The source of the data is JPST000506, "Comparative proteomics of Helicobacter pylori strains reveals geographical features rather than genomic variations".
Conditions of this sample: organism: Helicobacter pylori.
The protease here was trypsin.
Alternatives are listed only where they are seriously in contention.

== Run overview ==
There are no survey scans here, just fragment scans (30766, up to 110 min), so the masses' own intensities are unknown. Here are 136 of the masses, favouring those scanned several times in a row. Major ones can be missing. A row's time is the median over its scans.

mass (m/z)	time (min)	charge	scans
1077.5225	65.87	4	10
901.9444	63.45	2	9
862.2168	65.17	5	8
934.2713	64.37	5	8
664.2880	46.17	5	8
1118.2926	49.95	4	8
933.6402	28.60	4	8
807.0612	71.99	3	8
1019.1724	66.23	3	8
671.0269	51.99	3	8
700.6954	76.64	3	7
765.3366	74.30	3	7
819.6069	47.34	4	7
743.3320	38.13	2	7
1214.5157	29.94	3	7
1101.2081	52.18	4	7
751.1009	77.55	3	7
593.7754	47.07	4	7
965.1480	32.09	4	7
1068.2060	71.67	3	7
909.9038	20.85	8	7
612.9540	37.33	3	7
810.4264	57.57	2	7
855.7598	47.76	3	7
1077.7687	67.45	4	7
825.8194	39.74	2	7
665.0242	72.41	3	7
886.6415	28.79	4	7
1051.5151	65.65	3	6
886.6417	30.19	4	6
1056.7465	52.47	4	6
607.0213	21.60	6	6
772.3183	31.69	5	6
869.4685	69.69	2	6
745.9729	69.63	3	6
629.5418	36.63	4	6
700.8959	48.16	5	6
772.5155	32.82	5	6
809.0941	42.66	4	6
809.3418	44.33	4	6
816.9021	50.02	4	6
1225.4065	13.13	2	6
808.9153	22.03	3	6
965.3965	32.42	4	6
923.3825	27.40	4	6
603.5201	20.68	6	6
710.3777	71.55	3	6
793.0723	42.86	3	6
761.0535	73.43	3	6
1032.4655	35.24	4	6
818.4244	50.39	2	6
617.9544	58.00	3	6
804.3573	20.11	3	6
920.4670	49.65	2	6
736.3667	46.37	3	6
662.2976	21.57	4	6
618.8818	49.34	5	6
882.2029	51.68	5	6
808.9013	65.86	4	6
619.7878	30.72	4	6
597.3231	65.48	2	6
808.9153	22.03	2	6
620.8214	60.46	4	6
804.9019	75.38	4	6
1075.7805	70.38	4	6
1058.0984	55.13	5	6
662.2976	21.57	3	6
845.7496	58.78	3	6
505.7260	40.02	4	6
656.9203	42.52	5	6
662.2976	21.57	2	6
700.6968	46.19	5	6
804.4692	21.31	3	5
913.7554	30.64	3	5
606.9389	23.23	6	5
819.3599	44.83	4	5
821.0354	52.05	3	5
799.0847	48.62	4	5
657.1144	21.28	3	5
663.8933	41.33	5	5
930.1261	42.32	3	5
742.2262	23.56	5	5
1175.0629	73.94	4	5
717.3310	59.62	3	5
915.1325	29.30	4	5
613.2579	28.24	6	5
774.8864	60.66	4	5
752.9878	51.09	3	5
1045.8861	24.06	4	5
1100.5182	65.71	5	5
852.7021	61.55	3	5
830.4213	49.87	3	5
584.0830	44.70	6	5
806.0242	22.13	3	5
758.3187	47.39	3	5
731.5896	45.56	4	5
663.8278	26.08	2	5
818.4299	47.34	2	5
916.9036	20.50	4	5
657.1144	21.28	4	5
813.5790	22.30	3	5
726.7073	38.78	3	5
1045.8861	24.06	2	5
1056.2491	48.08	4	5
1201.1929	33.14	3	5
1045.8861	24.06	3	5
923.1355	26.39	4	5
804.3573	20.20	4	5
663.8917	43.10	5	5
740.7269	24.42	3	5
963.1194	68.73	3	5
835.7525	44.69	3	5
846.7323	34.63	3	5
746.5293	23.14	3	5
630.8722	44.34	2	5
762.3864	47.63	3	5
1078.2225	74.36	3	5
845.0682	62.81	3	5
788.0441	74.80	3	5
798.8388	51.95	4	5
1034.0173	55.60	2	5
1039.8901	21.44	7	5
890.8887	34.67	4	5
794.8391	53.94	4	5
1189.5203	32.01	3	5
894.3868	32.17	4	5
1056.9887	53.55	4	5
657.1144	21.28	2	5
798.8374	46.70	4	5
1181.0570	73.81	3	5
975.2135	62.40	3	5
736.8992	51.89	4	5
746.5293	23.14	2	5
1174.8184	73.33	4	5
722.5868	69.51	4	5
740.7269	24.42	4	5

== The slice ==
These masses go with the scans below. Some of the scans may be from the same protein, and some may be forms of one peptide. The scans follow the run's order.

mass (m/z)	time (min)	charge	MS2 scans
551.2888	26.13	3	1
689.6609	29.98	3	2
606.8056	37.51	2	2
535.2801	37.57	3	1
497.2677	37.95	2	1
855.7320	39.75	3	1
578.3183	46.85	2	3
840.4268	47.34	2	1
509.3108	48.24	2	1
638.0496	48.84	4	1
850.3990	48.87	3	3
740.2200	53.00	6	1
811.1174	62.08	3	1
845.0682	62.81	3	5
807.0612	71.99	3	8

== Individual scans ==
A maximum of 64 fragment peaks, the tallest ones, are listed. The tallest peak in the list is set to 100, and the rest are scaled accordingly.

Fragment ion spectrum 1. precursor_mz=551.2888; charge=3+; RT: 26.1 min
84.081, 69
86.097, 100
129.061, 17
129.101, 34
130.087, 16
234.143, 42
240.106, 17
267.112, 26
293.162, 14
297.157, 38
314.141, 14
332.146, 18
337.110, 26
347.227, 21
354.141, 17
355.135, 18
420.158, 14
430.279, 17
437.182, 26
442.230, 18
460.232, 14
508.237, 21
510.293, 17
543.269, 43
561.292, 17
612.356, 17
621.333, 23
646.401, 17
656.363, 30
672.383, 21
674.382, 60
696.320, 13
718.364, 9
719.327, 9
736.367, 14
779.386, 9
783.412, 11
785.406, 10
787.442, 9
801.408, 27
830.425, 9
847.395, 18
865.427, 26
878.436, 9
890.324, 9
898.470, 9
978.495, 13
Assignment: KTETTLIEQNM[+15.9949]LSK
Confidence: 90%
Not ruled out: -
From: UPF0174 protein HP_1588 (HP_1588, O26107) (or a close relative)
Fragment matches:
84.08: imm(K-NH3)
86.10: imm(L/I)
129.10: y(1)-H2O
130.09: y(1)-NH3
234.14: y(2)
332.15: internal-TET
347.23: y(3)
442.23: b(4)-H2O
460.23: b(4)
543.27: b(5)-H2O
561.29: b(5)
656.36: b(6)-H2O
674.38: b(6)
718.36: y(6)-H2O
719.33: y(6)-NH3
736.37: y(6)
787.44: b(7)
801.41: y(7)-CH4SO
847.40: y(7)-H2O
865.43: y(7)
898.47: b(8)-H2O
978.50: y(8)

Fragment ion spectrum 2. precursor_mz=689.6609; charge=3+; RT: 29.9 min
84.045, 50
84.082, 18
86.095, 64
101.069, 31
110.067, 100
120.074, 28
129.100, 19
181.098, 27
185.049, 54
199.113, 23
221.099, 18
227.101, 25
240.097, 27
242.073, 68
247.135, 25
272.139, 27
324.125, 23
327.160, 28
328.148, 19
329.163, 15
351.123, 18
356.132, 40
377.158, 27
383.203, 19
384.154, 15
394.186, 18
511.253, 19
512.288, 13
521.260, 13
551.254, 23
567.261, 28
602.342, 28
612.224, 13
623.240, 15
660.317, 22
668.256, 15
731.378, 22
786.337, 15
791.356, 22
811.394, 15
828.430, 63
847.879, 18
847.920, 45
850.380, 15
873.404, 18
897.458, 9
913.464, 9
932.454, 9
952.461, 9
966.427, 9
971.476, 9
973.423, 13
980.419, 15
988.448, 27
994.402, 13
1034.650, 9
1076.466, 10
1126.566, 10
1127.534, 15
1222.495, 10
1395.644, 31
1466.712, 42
Assignment: DSGILDAHNRC[+57.0215]PEELANR
Confidence: 90%
Not ruled out: -
From: 3-oxoacyl-[acyl-carrier-protein] synthase 2 (AM496_03535, A0ABD4B6A9)
Fragment matches:
84.05: imm(E-H2O)
86.10: imm(L/I)
185.05: b(2)-H2O
242.07: b(3)-H2O
272.14: y(2)-NH3
602.34: y(5)
660.32: b(12)-NH3++
731.38: y(6)
791.36: y(13)++
811.39: y(7)-NH3
828.43: y(7)
847.92: y(14)++
988.45: y(8)
1126.57: y(9)-H2O
1127.53: y(9)-NH3
1222.50: b(11)-NH3
1395.64: y(11)
1466.71: y(12)

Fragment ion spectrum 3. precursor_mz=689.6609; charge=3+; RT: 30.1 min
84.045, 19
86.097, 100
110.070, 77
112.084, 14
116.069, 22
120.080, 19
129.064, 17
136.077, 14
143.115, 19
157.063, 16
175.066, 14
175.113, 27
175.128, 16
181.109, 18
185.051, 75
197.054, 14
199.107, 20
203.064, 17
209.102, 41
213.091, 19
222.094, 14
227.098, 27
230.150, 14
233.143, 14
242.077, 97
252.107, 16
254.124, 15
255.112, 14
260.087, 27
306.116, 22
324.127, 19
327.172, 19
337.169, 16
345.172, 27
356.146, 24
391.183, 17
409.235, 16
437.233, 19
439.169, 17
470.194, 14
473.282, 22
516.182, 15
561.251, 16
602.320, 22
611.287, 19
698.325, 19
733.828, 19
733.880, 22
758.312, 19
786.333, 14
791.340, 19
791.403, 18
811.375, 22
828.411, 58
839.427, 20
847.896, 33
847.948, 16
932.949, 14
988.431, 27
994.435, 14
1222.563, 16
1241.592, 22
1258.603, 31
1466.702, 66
The same precursor as scan 2 and at about the same time. Shared peaks include scan 2's y(7), y(8), y(12) and y(13)++.
Assignment: DSGILDAHNRC[+57.0215]PEELANR
Confidence: 99%
Not ruled out: -
From: 3-oxoacyl-[acyl-carrier-protein] synthase 2 (AM496_03535, A0ABD4B6A9)
Fragment matches:
84.05: imm(E-H2O)
86.10: imm(L/I)
110.07: imm(H)
112.08: imm(R-NH3)
175.07: a(2)
175.11: y(1)
181.11: internal-AH-CO
185.05: b(2)-H2O
199.11: internal-PE-CO
203.06: b(2)
209.10: internal-AH
227.10: internal-PE
242.08: b(3)-H2O
252.11: internal-HN
260.09: b(3)
324.13: internal-DAH
356.15: internal-PEE
473.28: y(4)
602.32: y(5)
611.29: b(11)-H2O++
698.33: y(11)++
733.83: y(12)++
791.34: y(13)++
811.38: y(7)-NH3
828.41: y(7)
847.90: y(14)++
932.95: y(16)++
988.43: y(8)
1222.56: b(11)-NH3
1241.59: y(10)-NH3
1258.60: y(10)
1466.70: y(12)

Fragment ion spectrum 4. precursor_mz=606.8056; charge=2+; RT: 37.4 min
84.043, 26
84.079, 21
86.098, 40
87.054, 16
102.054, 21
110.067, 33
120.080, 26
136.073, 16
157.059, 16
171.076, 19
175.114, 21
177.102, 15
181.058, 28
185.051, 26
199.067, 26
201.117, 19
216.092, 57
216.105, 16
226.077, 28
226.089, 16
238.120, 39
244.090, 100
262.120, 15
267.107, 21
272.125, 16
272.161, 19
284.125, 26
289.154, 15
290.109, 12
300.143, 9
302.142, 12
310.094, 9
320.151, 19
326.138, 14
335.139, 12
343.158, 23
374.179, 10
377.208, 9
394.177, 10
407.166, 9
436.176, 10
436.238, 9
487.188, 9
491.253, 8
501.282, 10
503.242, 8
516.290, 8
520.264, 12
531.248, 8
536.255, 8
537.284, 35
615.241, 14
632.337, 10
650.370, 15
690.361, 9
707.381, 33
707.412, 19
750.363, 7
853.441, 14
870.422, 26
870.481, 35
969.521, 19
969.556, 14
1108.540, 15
Assignment: NEVYGITFNR
Confidence: 99%
Not ruled out: -
From: Catalase-related peroxidase (F7218_07725, A0A7K1P2E8)
Fragment matches:
84.04: imm(E-H2O)
86.10: imm(L/I)
87.05: a(1)
102.05: imm(E)
120.08: imm(F)
136.07: imm(Y)
175.11: y(1)
216.09: a(2)
226.08: b(2)-H2O
244.09: b(2)
262.12: internal-FN
272.13: y(2)-NH3
272.16: internal-GIT
289.15: y(2)
326.14: b(3)-NH3
343.16: b(3)
436.24: y(3)
520.26: y(4)-NH3
537.28: y(4)
632.34: y(5)-H2O
650.37: y(5)
690.36: y(6)-NH3
707.38: y(6)
853.44: y(7)-NH3
870.42: y(7)
969.52: y(8)

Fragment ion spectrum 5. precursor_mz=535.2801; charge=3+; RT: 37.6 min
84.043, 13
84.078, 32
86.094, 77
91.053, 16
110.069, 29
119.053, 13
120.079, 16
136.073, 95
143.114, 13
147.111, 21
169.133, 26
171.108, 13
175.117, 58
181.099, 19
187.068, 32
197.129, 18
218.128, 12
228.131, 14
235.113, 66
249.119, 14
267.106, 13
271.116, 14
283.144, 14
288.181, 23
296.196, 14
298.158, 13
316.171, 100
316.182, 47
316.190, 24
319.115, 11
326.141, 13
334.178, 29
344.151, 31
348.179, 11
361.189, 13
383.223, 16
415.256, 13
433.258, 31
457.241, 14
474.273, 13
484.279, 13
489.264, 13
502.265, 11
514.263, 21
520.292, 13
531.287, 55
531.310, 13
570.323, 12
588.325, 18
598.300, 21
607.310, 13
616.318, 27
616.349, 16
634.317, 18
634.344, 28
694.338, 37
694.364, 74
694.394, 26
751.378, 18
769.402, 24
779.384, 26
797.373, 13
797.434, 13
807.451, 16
Assignment: HPVVSNYIYGLGER
Confidence: 99%
Not ruled out: -
From: 2-oxoacid:ferredoxin oxidoreductase subunit alpha (RGC53_05220, A0A293SDE7)
Fragment matches:
84.04: imm(E-H2O)
86.09: imm(L/I)
110.07: imm(H)
136.07: imm(Y)
169.13: internal-PV-CO
175.12: y(1)
181.10: y(3)++
197.13: internal-PV
235.11: b(2)
296.20: internal-PVV
316.18: b(3)-H2O
334.18: b(3)
344.15: y(3)-NH3
361.19: y(3)
415.26: b(4)-H2O
433.26: b(4)
457.24: y(4)-NH3
474.27: y(4)
502.27: b(5)-H2O
514.26: y(5)-NH3
520.29: b(5)
531.29: y(5)
616.32: b(6)-H2O
634.34: b(6)
694.36: y(6)
769.40: a(7)
779.38: b(7)-H2O
797.37: b(7)
807.45: y(7)

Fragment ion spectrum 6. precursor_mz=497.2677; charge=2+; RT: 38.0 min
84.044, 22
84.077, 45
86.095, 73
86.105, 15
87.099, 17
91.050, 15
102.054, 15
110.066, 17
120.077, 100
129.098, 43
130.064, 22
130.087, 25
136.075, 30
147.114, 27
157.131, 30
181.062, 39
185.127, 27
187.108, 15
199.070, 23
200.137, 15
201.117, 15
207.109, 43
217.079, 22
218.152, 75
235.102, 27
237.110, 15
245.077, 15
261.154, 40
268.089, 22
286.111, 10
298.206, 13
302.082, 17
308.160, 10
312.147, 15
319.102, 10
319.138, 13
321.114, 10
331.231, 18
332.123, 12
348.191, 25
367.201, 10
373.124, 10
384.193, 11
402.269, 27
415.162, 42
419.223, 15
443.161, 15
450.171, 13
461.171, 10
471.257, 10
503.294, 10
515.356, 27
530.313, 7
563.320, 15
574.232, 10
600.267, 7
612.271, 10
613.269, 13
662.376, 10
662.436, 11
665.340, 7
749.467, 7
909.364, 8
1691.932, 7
Assignment: EDSFLAIAK
Confidence: 99%
Not ruled out: -
From: 3-oxoacyl-[acyl-carrier-protein] synthase 2 (AM496_03535, A0ABD4B6A9)
Fragment matches:
84.04: imm(E-H2O)
86.10: imm(L/I)
87.10: imm(L/I) isotope
102.05: a(1)
130.09: y(1)-NH3
147.11: y(1)
200.14: y(2)-H2O
201.12: y(2)-NH3
217.08: a(2)
218.15: y(2)
245.08: b(2)
331.23: y(3)
348.19: internal-SFL
402.27: y(4)
461.17: b(4)-H2O
515.36: y(5)
574.23: b(5)-H2O
662.44: y(6)
749.47: y(7)

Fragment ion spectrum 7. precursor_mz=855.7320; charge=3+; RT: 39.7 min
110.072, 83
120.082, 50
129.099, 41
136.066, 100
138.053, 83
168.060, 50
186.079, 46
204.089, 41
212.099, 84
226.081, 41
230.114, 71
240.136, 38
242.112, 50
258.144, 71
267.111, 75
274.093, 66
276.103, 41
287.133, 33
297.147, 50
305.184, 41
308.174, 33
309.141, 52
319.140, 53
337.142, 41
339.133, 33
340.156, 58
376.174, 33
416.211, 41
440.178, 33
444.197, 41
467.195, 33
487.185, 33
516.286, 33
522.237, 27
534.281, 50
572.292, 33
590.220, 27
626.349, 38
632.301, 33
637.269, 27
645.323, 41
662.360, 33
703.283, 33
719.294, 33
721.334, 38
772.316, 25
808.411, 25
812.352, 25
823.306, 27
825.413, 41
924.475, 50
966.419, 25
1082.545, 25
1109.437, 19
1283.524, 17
Assignment: SSPAGAM[+15.9949]GAM[+15.9949]FNEVTSAVYQTQGTK
Confidence: 90%
Not ruled out: -
From: 2-oxoacid:ferredoxin oxidoreductase subunit alpha (RGC53_05220, A0A293SDE7)
Fragment matches:
120.08: imm(F)
305.18: y(3)
416.21: y(4)-NH3
516.29: y(5)-H2O
534.28: y(5)
645.32: y(6)-NH3
662.36: y(6)
808.41: y(7)-NH3
825.41: y(7)
924.48: y(8)
1082.55: y(10)
1283.52: b(13)

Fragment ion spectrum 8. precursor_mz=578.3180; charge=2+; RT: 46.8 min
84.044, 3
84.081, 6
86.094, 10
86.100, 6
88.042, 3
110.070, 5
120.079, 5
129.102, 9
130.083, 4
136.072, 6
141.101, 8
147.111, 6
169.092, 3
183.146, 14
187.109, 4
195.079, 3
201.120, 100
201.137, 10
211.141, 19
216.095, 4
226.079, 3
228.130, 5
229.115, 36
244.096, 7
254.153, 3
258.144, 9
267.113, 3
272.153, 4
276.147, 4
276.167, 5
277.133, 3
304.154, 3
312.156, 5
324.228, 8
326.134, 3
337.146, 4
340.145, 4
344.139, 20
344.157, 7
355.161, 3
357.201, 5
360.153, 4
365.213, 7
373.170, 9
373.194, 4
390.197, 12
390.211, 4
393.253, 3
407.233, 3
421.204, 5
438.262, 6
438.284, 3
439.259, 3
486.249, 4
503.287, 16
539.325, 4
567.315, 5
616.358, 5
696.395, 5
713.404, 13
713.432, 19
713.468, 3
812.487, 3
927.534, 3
Assignment: DLDVPLLNEK
Confidence: 99%
Not ruled out: -
From: Catalase-related peroxidase (F7218_07725, A0A7K1P2E8)
Fragment matches:
84.04: imm(E-H2O)
84.08: imm(K-NH3)
86.09: imm(L/I)
88.04: a(1)
129.10: y(1)-H2O
130.08: y(1)-NH3
147.11: y(1)
183.15: internal-PL-CO
201.12: a(2)
211.14: internal-PL
228.13: internal-LN
229.12: b(2)
258.14: y(2)-H2O
276.15: y(2)
312.16: internal-DVP
324.23: internal-PLL
326.13: b(3)-H2O
344.14: b(3)
357.20: y(6)++
373.17: y(3)-NH3
390.20: y(3)
438.26: internal-PLLN
439.26: internal-PLLN isotope
486.25: y(4)-NH3
503.29: y(4)
616.36: y(5)
696.40: y(6)-NH3
713.43: y(6)
812.49: y(7)
927.53: y(8)

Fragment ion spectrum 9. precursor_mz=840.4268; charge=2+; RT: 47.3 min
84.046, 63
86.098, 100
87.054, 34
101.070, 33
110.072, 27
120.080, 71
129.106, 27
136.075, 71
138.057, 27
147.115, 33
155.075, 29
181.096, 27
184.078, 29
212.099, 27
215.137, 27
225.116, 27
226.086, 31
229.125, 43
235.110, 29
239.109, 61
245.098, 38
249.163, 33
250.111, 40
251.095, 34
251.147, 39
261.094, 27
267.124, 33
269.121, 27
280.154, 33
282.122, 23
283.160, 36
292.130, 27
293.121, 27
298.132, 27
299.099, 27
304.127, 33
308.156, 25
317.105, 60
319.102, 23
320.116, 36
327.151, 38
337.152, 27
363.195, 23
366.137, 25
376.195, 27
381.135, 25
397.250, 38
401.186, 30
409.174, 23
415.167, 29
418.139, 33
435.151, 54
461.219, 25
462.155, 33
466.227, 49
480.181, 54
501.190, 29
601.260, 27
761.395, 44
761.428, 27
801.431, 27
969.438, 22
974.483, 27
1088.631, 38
Assignment: DSNYLLSSFQQHLK
Confidence: 90%
Not ruled out: -
From: Catalase-related peroxidase (F7218_07725, A0A7K1P2E8)
Fragment matches:
84.05: imm(Q-NH3)
86.10: imm(L/I)
87.05: imm(N)
101.07: imm(Q)
110.07: imm(H)
120.08: imm(F)
136.08: imm(Y)
147.12: y(1)
299.10: b(3)-H2O
317.11: b(3)
397.25: y(3)
462.16: b(4)-H2O
480.18: b(4)
974.48: y(8)

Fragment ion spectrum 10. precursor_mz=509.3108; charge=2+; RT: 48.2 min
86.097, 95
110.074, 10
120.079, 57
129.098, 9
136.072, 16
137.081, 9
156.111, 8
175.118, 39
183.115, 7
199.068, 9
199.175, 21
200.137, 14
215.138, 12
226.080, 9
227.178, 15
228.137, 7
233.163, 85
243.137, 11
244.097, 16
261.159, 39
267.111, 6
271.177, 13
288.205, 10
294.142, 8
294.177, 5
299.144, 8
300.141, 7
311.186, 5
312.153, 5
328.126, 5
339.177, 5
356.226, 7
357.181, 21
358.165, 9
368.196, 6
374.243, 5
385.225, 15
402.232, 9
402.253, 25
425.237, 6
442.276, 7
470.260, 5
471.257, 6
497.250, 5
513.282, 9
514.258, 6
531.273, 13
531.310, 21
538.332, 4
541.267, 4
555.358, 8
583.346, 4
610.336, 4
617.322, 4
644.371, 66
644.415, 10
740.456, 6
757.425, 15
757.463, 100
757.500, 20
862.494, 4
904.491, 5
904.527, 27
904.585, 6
Assignment: IFLLENIR
Confidence: 99%
Not ruled out: -
From: Phosphoglycerate kinase (pgk, P56154)
Fragment matches:
86.10: imm(L/I)
120.08: imm(F)
175.12: y(1)
200.14: internal-NI-CO
215.14: internal-LE-CO
226.08: internal-EN-H2O
227.18: internal-LL
228.14: internal-NI
233.16: a(2)
243.14: internal-LE
244.10: internal-EN
261.16: b(2)
271.18: y(2)-NH3
288.21: y(2)
356.23: b(3)-H2O
357.18: internal-LEN
374.24: b(3)
385.23: y(3)-NH3
402.25: y(3)
470.26: internal-LLEN
513.28: y(4)-H2O
514.26: y(4)-NH3
644.37: y(5)
757.46: y(6)
904.53: y(7)

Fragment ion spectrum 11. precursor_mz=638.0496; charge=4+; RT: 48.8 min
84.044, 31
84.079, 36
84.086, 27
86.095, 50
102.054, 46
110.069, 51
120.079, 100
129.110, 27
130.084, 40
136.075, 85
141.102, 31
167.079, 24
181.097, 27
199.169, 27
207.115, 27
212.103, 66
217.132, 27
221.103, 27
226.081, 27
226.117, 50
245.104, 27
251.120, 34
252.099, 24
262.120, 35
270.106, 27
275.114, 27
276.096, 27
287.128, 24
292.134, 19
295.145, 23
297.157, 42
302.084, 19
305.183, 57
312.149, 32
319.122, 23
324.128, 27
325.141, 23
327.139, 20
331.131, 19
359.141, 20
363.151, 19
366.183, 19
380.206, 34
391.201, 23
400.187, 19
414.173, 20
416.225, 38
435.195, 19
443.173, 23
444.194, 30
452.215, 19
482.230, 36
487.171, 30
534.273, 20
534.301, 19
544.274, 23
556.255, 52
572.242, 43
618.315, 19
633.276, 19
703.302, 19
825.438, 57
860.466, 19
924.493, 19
Assignment: SSPAGAM[+15.9949]GAMFNEVTSAVYQTQGTK
Confidence: 45%
Not ruled out: SSPAGAMGAM[+15.9949]FNEVTSAVYQTQGTK, 45%
Localization is not certain.
From: 2-oxoacid:ferredoxin oxidoreductase subunit alpha (RGC53_05220, A0A293SDE7)
Fragment matches for the first candidate:
84.04: imm(E-H2O)
102.05: imm(E)
120.08: imm(F)
130.08: y(1)-NH3
136.08: imm(Y)
217.13: y(4)++
297.16: internal-PAGA
305.18: y(3)
325.14: b(4)-H2O
391.20: internal-VYQ
400.19: b(5)
416.23: y(4)-NH3
444.19: internal-PAGAM[+15.9949]
534.30: y(5)
825.44: y(7)
924.49: y(8)

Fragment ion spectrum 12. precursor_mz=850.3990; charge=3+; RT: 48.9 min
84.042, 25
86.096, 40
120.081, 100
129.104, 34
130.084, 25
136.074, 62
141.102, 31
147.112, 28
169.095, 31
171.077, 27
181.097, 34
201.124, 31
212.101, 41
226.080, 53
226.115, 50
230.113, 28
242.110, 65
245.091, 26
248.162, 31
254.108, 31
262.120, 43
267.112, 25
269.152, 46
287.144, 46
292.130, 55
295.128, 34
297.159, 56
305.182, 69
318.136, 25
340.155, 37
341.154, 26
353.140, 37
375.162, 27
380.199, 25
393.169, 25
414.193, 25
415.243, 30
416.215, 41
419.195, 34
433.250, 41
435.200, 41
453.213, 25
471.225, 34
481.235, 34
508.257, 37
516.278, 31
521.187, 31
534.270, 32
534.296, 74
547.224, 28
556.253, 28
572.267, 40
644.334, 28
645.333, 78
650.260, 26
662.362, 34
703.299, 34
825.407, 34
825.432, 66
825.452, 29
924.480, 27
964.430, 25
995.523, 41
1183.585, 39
Against scan 7, this peptide measures about 16.00 Da lighter. Recurring here: scan 7's y(3), y(6), y(7) and y(8).
Assignment: SSPAGAMGAM[+15.9949]FNEVTSAVYQTQGTK
Confidence: 60%
Not ruled out: SSPAGAM[+15.9949]GAMFNEVTSAVYQTQGTK, 30%
Localization is not certain.
From: 2-oxoacid:ferredoxin oxidoreductase subunit alpha (RGC53_05220, A0A293SDE7)
Fragment matches for the first candidate:
84.04: imm(E-H2O)
120.08: imm(F)
129.10: y(1)-H2O
130.08: y(1)-NH3
136.07: imm(Y)
147.11: y(1)
248.16: y(2)
254.11: b(3)-H2O
297.16: internal-PAGA
305.18: y(3)
415.24: y(4)-H2O
416.22: y(4)-NH3
433.25: y(4)
453.21: b(6)-H2O
471.23: b(6)
516.28: y(5)-H2O
534.30: y(5)
644.33: y(6)-H2O
645.33: y(6)-NH3
662.36: y(6)
825.41: y(7)
924.48: y(8)
995.52: y(9)
1183.59: y(11)

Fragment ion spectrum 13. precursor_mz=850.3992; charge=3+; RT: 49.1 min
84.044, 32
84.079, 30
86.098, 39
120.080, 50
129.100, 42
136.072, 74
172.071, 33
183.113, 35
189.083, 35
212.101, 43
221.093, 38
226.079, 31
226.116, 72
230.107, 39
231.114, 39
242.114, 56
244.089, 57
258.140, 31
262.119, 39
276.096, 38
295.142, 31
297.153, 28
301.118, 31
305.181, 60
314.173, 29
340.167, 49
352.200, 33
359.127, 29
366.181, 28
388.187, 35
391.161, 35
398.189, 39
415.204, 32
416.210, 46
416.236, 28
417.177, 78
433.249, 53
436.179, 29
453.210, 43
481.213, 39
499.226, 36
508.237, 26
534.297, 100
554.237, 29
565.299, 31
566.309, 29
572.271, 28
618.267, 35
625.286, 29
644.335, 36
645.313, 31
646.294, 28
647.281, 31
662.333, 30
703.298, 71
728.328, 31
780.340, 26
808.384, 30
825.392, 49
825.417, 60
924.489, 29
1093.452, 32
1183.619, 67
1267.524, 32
Relative to scan 7, this peptide measures about 16.00 Da lighter. Shared peaks include that scan's y(3), y(7) and y(8). Moved by the same mass: scan 7's b(13) to 1267.52.
Assignment: SSPAGAM[+15.9949]GAMFNEVTSAVYQTQGTK
Confidence: 80%
Not ruled out: SSPAGAMGAM[+15.9949]FNEVTSAVYQTQGTK, 5%
Localization is not certain.
From: 2-oxoacid:ferredoxin oxidoreductase subunit alpha (RGC53_05220, A0A293SDE7)
Fragment matches for the first candidate:
84.04: imm(E-H2O)
84.08: imm(K-NH3)
120.08: imm(F)
129.10: y(1)-H2O
305.18: y(3)
388.19: internal-TQGT
391.16: internal-FNE
415.20: internal-QTQG
416.21: y(4)-NH3
433.25: y(4)
453.21: b(6)-H2O
534.30: y(5)
618.27: b(7)
644.34: y(6)-H2O
645.31: y(6)-NH3
662.33: y(6)
728.33: b(9)-H2O
808.38: y(7)-NH3
825.42: y(7)
924.49: y(8)
1183.62: y(11)
1267.52: b(13)

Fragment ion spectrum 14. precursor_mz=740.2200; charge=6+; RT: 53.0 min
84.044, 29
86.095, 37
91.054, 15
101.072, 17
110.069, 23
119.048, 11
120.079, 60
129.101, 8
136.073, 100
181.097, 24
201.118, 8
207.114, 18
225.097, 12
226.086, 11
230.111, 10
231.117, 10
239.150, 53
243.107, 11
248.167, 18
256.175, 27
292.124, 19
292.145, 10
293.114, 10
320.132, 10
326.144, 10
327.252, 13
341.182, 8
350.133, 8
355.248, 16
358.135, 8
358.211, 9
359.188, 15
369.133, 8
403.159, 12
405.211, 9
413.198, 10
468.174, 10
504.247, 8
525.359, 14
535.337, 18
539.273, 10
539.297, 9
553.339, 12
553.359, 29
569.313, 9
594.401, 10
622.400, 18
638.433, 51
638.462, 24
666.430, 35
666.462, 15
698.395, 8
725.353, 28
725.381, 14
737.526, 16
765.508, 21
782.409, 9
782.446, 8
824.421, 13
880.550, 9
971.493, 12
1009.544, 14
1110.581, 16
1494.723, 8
Assignment: VRVPTIVNQDGFLC[+57.0215]SHTVQNVRPLSDAVAYQFVGEYQTK
Confidence: 90%
Not ruled out: -
From: 2-oxoacid:ferredoxin oxidoreductase subunit alpha (RGC53_05220, A0A293SDE7)
Fragment matches:
84.04: imm(E-H2O)
86.10: imm(L/I)
101.07: imm(Q)
110.07: imm(H)
120.08: b(2)-NH3++
129.10: y(1)-H2O
136.07: imm(Y)
225.10: internal-SH
230.11: internal-QT
239.15: b(2)-NH3
243.11: internal-NQ
248.17: y(2)
256.18: b(2)
293.11: internal-EY
320.13: internal-DGF
326.14: y(5)-NH3++
327.25: a(3)
350.13: internal-GEY
355.25: b(3)
358.14: internal-NQD
358.21: y(3)-H2O
359.19: y(3)-NH3
405.21: internal-AVAY
525.36: a(5)
535.34: b(5)-H2O
539.27: y(4)
553.34: b(5)
638.43: a(6)
666.43: b(6)
725.35: y(6)
765.51: b(7)
824.42: y(7)
971.49: y(8)

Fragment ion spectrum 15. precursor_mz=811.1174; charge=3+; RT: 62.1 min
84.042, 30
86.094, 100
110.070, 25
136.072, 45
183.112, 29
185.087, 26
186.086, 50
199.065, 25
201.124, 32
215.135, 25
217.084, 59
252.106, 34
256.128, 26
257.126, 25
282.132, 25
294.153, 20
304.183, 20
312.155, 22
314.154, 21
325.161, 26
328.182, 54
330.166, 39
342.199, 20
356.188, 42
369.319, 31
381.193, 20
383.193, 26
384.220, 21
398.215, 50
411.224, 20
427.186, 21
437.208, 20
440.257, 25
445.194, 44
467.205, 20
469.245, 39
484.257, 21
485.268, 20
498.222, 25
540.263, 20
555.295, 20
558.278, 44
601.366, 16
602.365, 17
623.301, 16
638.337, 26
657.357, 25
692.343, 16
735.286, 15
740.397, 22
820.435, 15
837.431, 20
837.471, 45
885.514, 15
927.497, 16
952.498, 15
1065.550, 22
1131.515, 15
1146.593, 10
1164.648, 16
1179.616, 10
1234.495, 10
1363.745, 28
Assignment: IVDLSEIIANAQVIDPSALAHNK
Confidence: 90%
Not ruled out: -
From: a variant or close relative of Transcription elongation factor GreA (greA, P64275)
Fragment matches:
84.04: imm(E-H2O)
86.09: imm(L/I)
110.07: imm(H)
256.13: internal-PSA
257.13: internal-ANA
312.16: internal-LSE-H2O
328.18: b(3)
330.17: internal-LSE
381.19: y(3)-NH3
398.22: y(3)
440.26: internal-PSALA
445.19: internal-DLSE
469.25: y(4)
638.34: y(12)-NH3++
657.36: b(6)
740.40: y(7)
820.44: y(8)-NH3
837.47: y(8)
952.50: y(9)
1065.55: y(10)
1146.59: y(11)-H2O
1164.65: y(11)
1363.75: y(13)

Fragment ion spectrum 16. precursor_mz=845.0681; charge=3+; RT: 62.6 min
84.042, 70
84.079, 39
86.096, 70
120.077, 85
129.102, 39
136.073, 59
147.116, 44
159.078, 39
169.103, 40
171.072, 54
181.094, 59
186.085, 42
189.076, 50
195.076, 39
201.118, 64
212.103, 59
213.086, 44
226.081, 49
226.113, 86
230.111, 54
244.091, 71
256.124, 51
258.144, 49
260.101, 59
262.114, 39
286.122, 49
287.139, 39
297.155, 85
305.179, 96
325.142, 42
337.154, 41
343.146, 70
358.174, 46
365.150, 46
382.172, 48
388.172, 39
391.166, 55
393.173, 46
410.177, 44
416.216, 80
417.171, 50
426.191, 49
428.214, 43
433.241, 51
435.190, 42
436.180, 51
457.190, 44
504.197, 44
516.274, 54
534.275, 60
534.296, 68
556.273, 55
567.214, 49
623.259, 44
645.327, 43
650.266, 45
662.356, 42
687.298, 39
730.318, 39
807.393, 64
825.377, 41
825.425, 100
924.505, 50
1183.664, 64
Compared with scan 7, this peptide measures about 31.99 Da lighter. Shared peaks include that scan's y(3), y(6) and y(7).
Assignment: SSPAGAMGAMFNEVTSAVYQTQGTK
Confidence: 90%
Not ruled out: -
From: 2-oxoacid:ferredoxin oxidoreductase subunit alpha (RGC53_05220, A0A293SDE7)
Fragment matches:
84.08: imm(K-NH3)
129.10: y(1)-H2O
136.07: imm(Y)
147.12: y(1)
258.14: internal-SAV
287.14: internal-TQG
297.16: internal-PAGA
305.18: y(3)
325.14: b(4)-H2O
358.17: internal-QTQ
382.17: b(5)-H2O
391.17: internal-FNE
416.22: y(4)-NH3
433.24: y(4)
516.27: y(5)-H2O
534.30: y(5)
645.33: y(6)-NH3
662.36: y(6)
730.32: b(9)
807.39: y(7)-H2O
825.43: y(7)
924.51: y(8)

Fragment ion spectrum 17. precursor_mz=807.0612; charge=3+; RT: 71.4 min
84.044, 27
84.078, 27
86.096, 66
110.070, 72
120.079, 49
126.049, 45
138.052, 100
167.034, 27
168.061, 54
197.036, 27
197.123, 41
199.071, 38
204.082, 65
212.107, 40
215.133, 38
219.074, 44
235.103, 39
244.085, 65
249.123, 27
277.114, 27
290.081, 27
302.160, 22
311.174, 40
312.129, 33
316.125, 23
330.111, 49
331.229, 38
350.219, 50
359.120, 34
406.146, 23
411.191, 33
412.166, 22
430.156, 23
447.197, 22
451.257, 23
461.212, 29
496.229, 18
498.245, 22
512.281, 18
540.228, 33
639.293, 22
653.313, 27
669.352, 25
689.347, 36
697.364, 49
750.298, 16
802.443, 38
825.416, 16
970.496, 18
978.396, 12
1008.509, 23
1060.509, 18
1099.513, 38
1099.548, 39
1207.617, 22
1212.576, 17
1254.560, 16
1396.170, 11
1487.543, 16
Assignment: DMTIVHLC[+57.0215]EIFEEINEDALK
Confidence: 90%
Not ruled out: -
From: a variant or close relative of 2-oxoacid:ferredoxin oxidoreductase subunit alpha (RGC53_05220, A0A293SDE7)
Fragment matches:
84.04: imm(E-H2O)
84.08: imm(K-NH3)
86.10: imm(L/I)
110.07: imm(H)
120.08: imm(F)
219.07: a(2)
330.11: b(3)-H2O
331.23: y(3)
350.22: internal-IVH
359.12: internal-NED
411.19: internal-HLC[+57.0215]
430.16: internal-NEDA
461.21: b(4)
540.23: internal-HLC[+57.0215]E
669.35: a(6)
689.35: y(6)
697.36: b(6)
802.44: y(7)
1060.51: y(9)
1099.51: b(9)
1207.62: y(10)
1212.58: b(10)

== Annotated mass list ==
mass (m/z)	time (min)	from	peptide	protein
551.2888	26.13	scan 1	KTETTLIEQNM[+15.9949]LSK	HP_1588 (or a close relative)
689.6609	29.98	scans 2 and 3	DSGILDAHNRC[+57.0215]PEELANR	3-oxoacyl-[acyl-carrier-protein] synthase 2 (A0ABD4B6A9)
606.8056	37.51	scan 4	NEVYGITFNR	Catalase-related peroxidase (A0A7K1P2E8)
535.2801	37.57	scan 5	HPVVSNYIYGLGER	2-oxoacid:ferredoxin oxidoreductase subunit alpha (A0A293SDE7)
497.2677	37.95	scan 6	EDSFLAIAK	3-oxoacyl-[acyl-carrier-protein] synthase 2 (A0ABD4B6A9)
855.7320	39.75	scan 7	SSPAGAM[+15.9949]GAM[+15.9949]FNEVTSAVYQTQGTK	2-oxoacid:ferredoxin oxidoreductase subunit alpha (A0A293SDE7)
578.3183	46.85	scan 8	DLDVPLLNEK	Catalase-related peroxidase (A0A7K1P2E8)
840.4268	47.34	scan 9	DSNYLLSSFQQHLK	Catalase-related peroxidase (A0A7K1P2E8)
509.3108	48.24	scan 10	IFLLENIR	pgk
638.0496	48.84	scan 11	SSPAGAM[+15.9949]GAMFNEVTSAVYQTQGTK (site uncertain)	2-oxoacid:ferredoxin oxidoreductase subunit alpha (A0A293SDE7)
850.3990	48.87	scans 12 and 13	SSPAGAM[+15.9949]GAMFNEVTSAVYQTQGTK (site uncertain)	2-oxoacid:ferredoxin oxidoreductase subunit alpha (A0A293SDE7)
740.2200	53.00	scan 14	VRVPTIVNQDGFLC[+57.0215]SHTVQNVRPLSDAVAYQFVGEYQTK	2-oxoacid:ferredoxin oxidoreductase subunit alpha (A0A293SDE7)
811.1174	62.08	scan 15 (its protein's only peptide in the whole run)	IVDLSEIIANAQVIDPSALAHNK	a variant or close relative of greA (rests on one peptide)
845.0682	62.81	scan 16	SSPAGAMGAMFNEVTSAVYQTQGTK	2-oxoacid:ferredoxin oxidoreductase subunit alpha (A0A293SDE7)
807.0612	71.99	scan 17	DMTIVHLC[+57.0215]EIFEEINEDALK	a variant or close relative of 2-oxoacid:ferredoxin oxidoreductase subunit alpha (A0A293SDE7)

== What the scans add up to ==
- Scans 2, 3 and 6: 2 peptides of 3-oxoacyl-[acyl-carrier-protein] synthase 2 (AM496_03535, A0ABD4B6A9). These scans cover residues 20-28 and 86-103 of its 412 residues.
- Scans 4, 8 and 9: 3 peptides of Catalase-related peroxidase (F7218_07725, A0A7K1P2E8). These scans cover residues 64-73, 216-229 and 303-312 of its 314 residues.
- Scans 5, 7, 11, 12, 13, 14, 16 and 17: 4 peptides of 2-oxoacid:ferredoxin oxidoreductase subunit alpha (RGC53_05220, A0A293SDE7) or of its close relatives.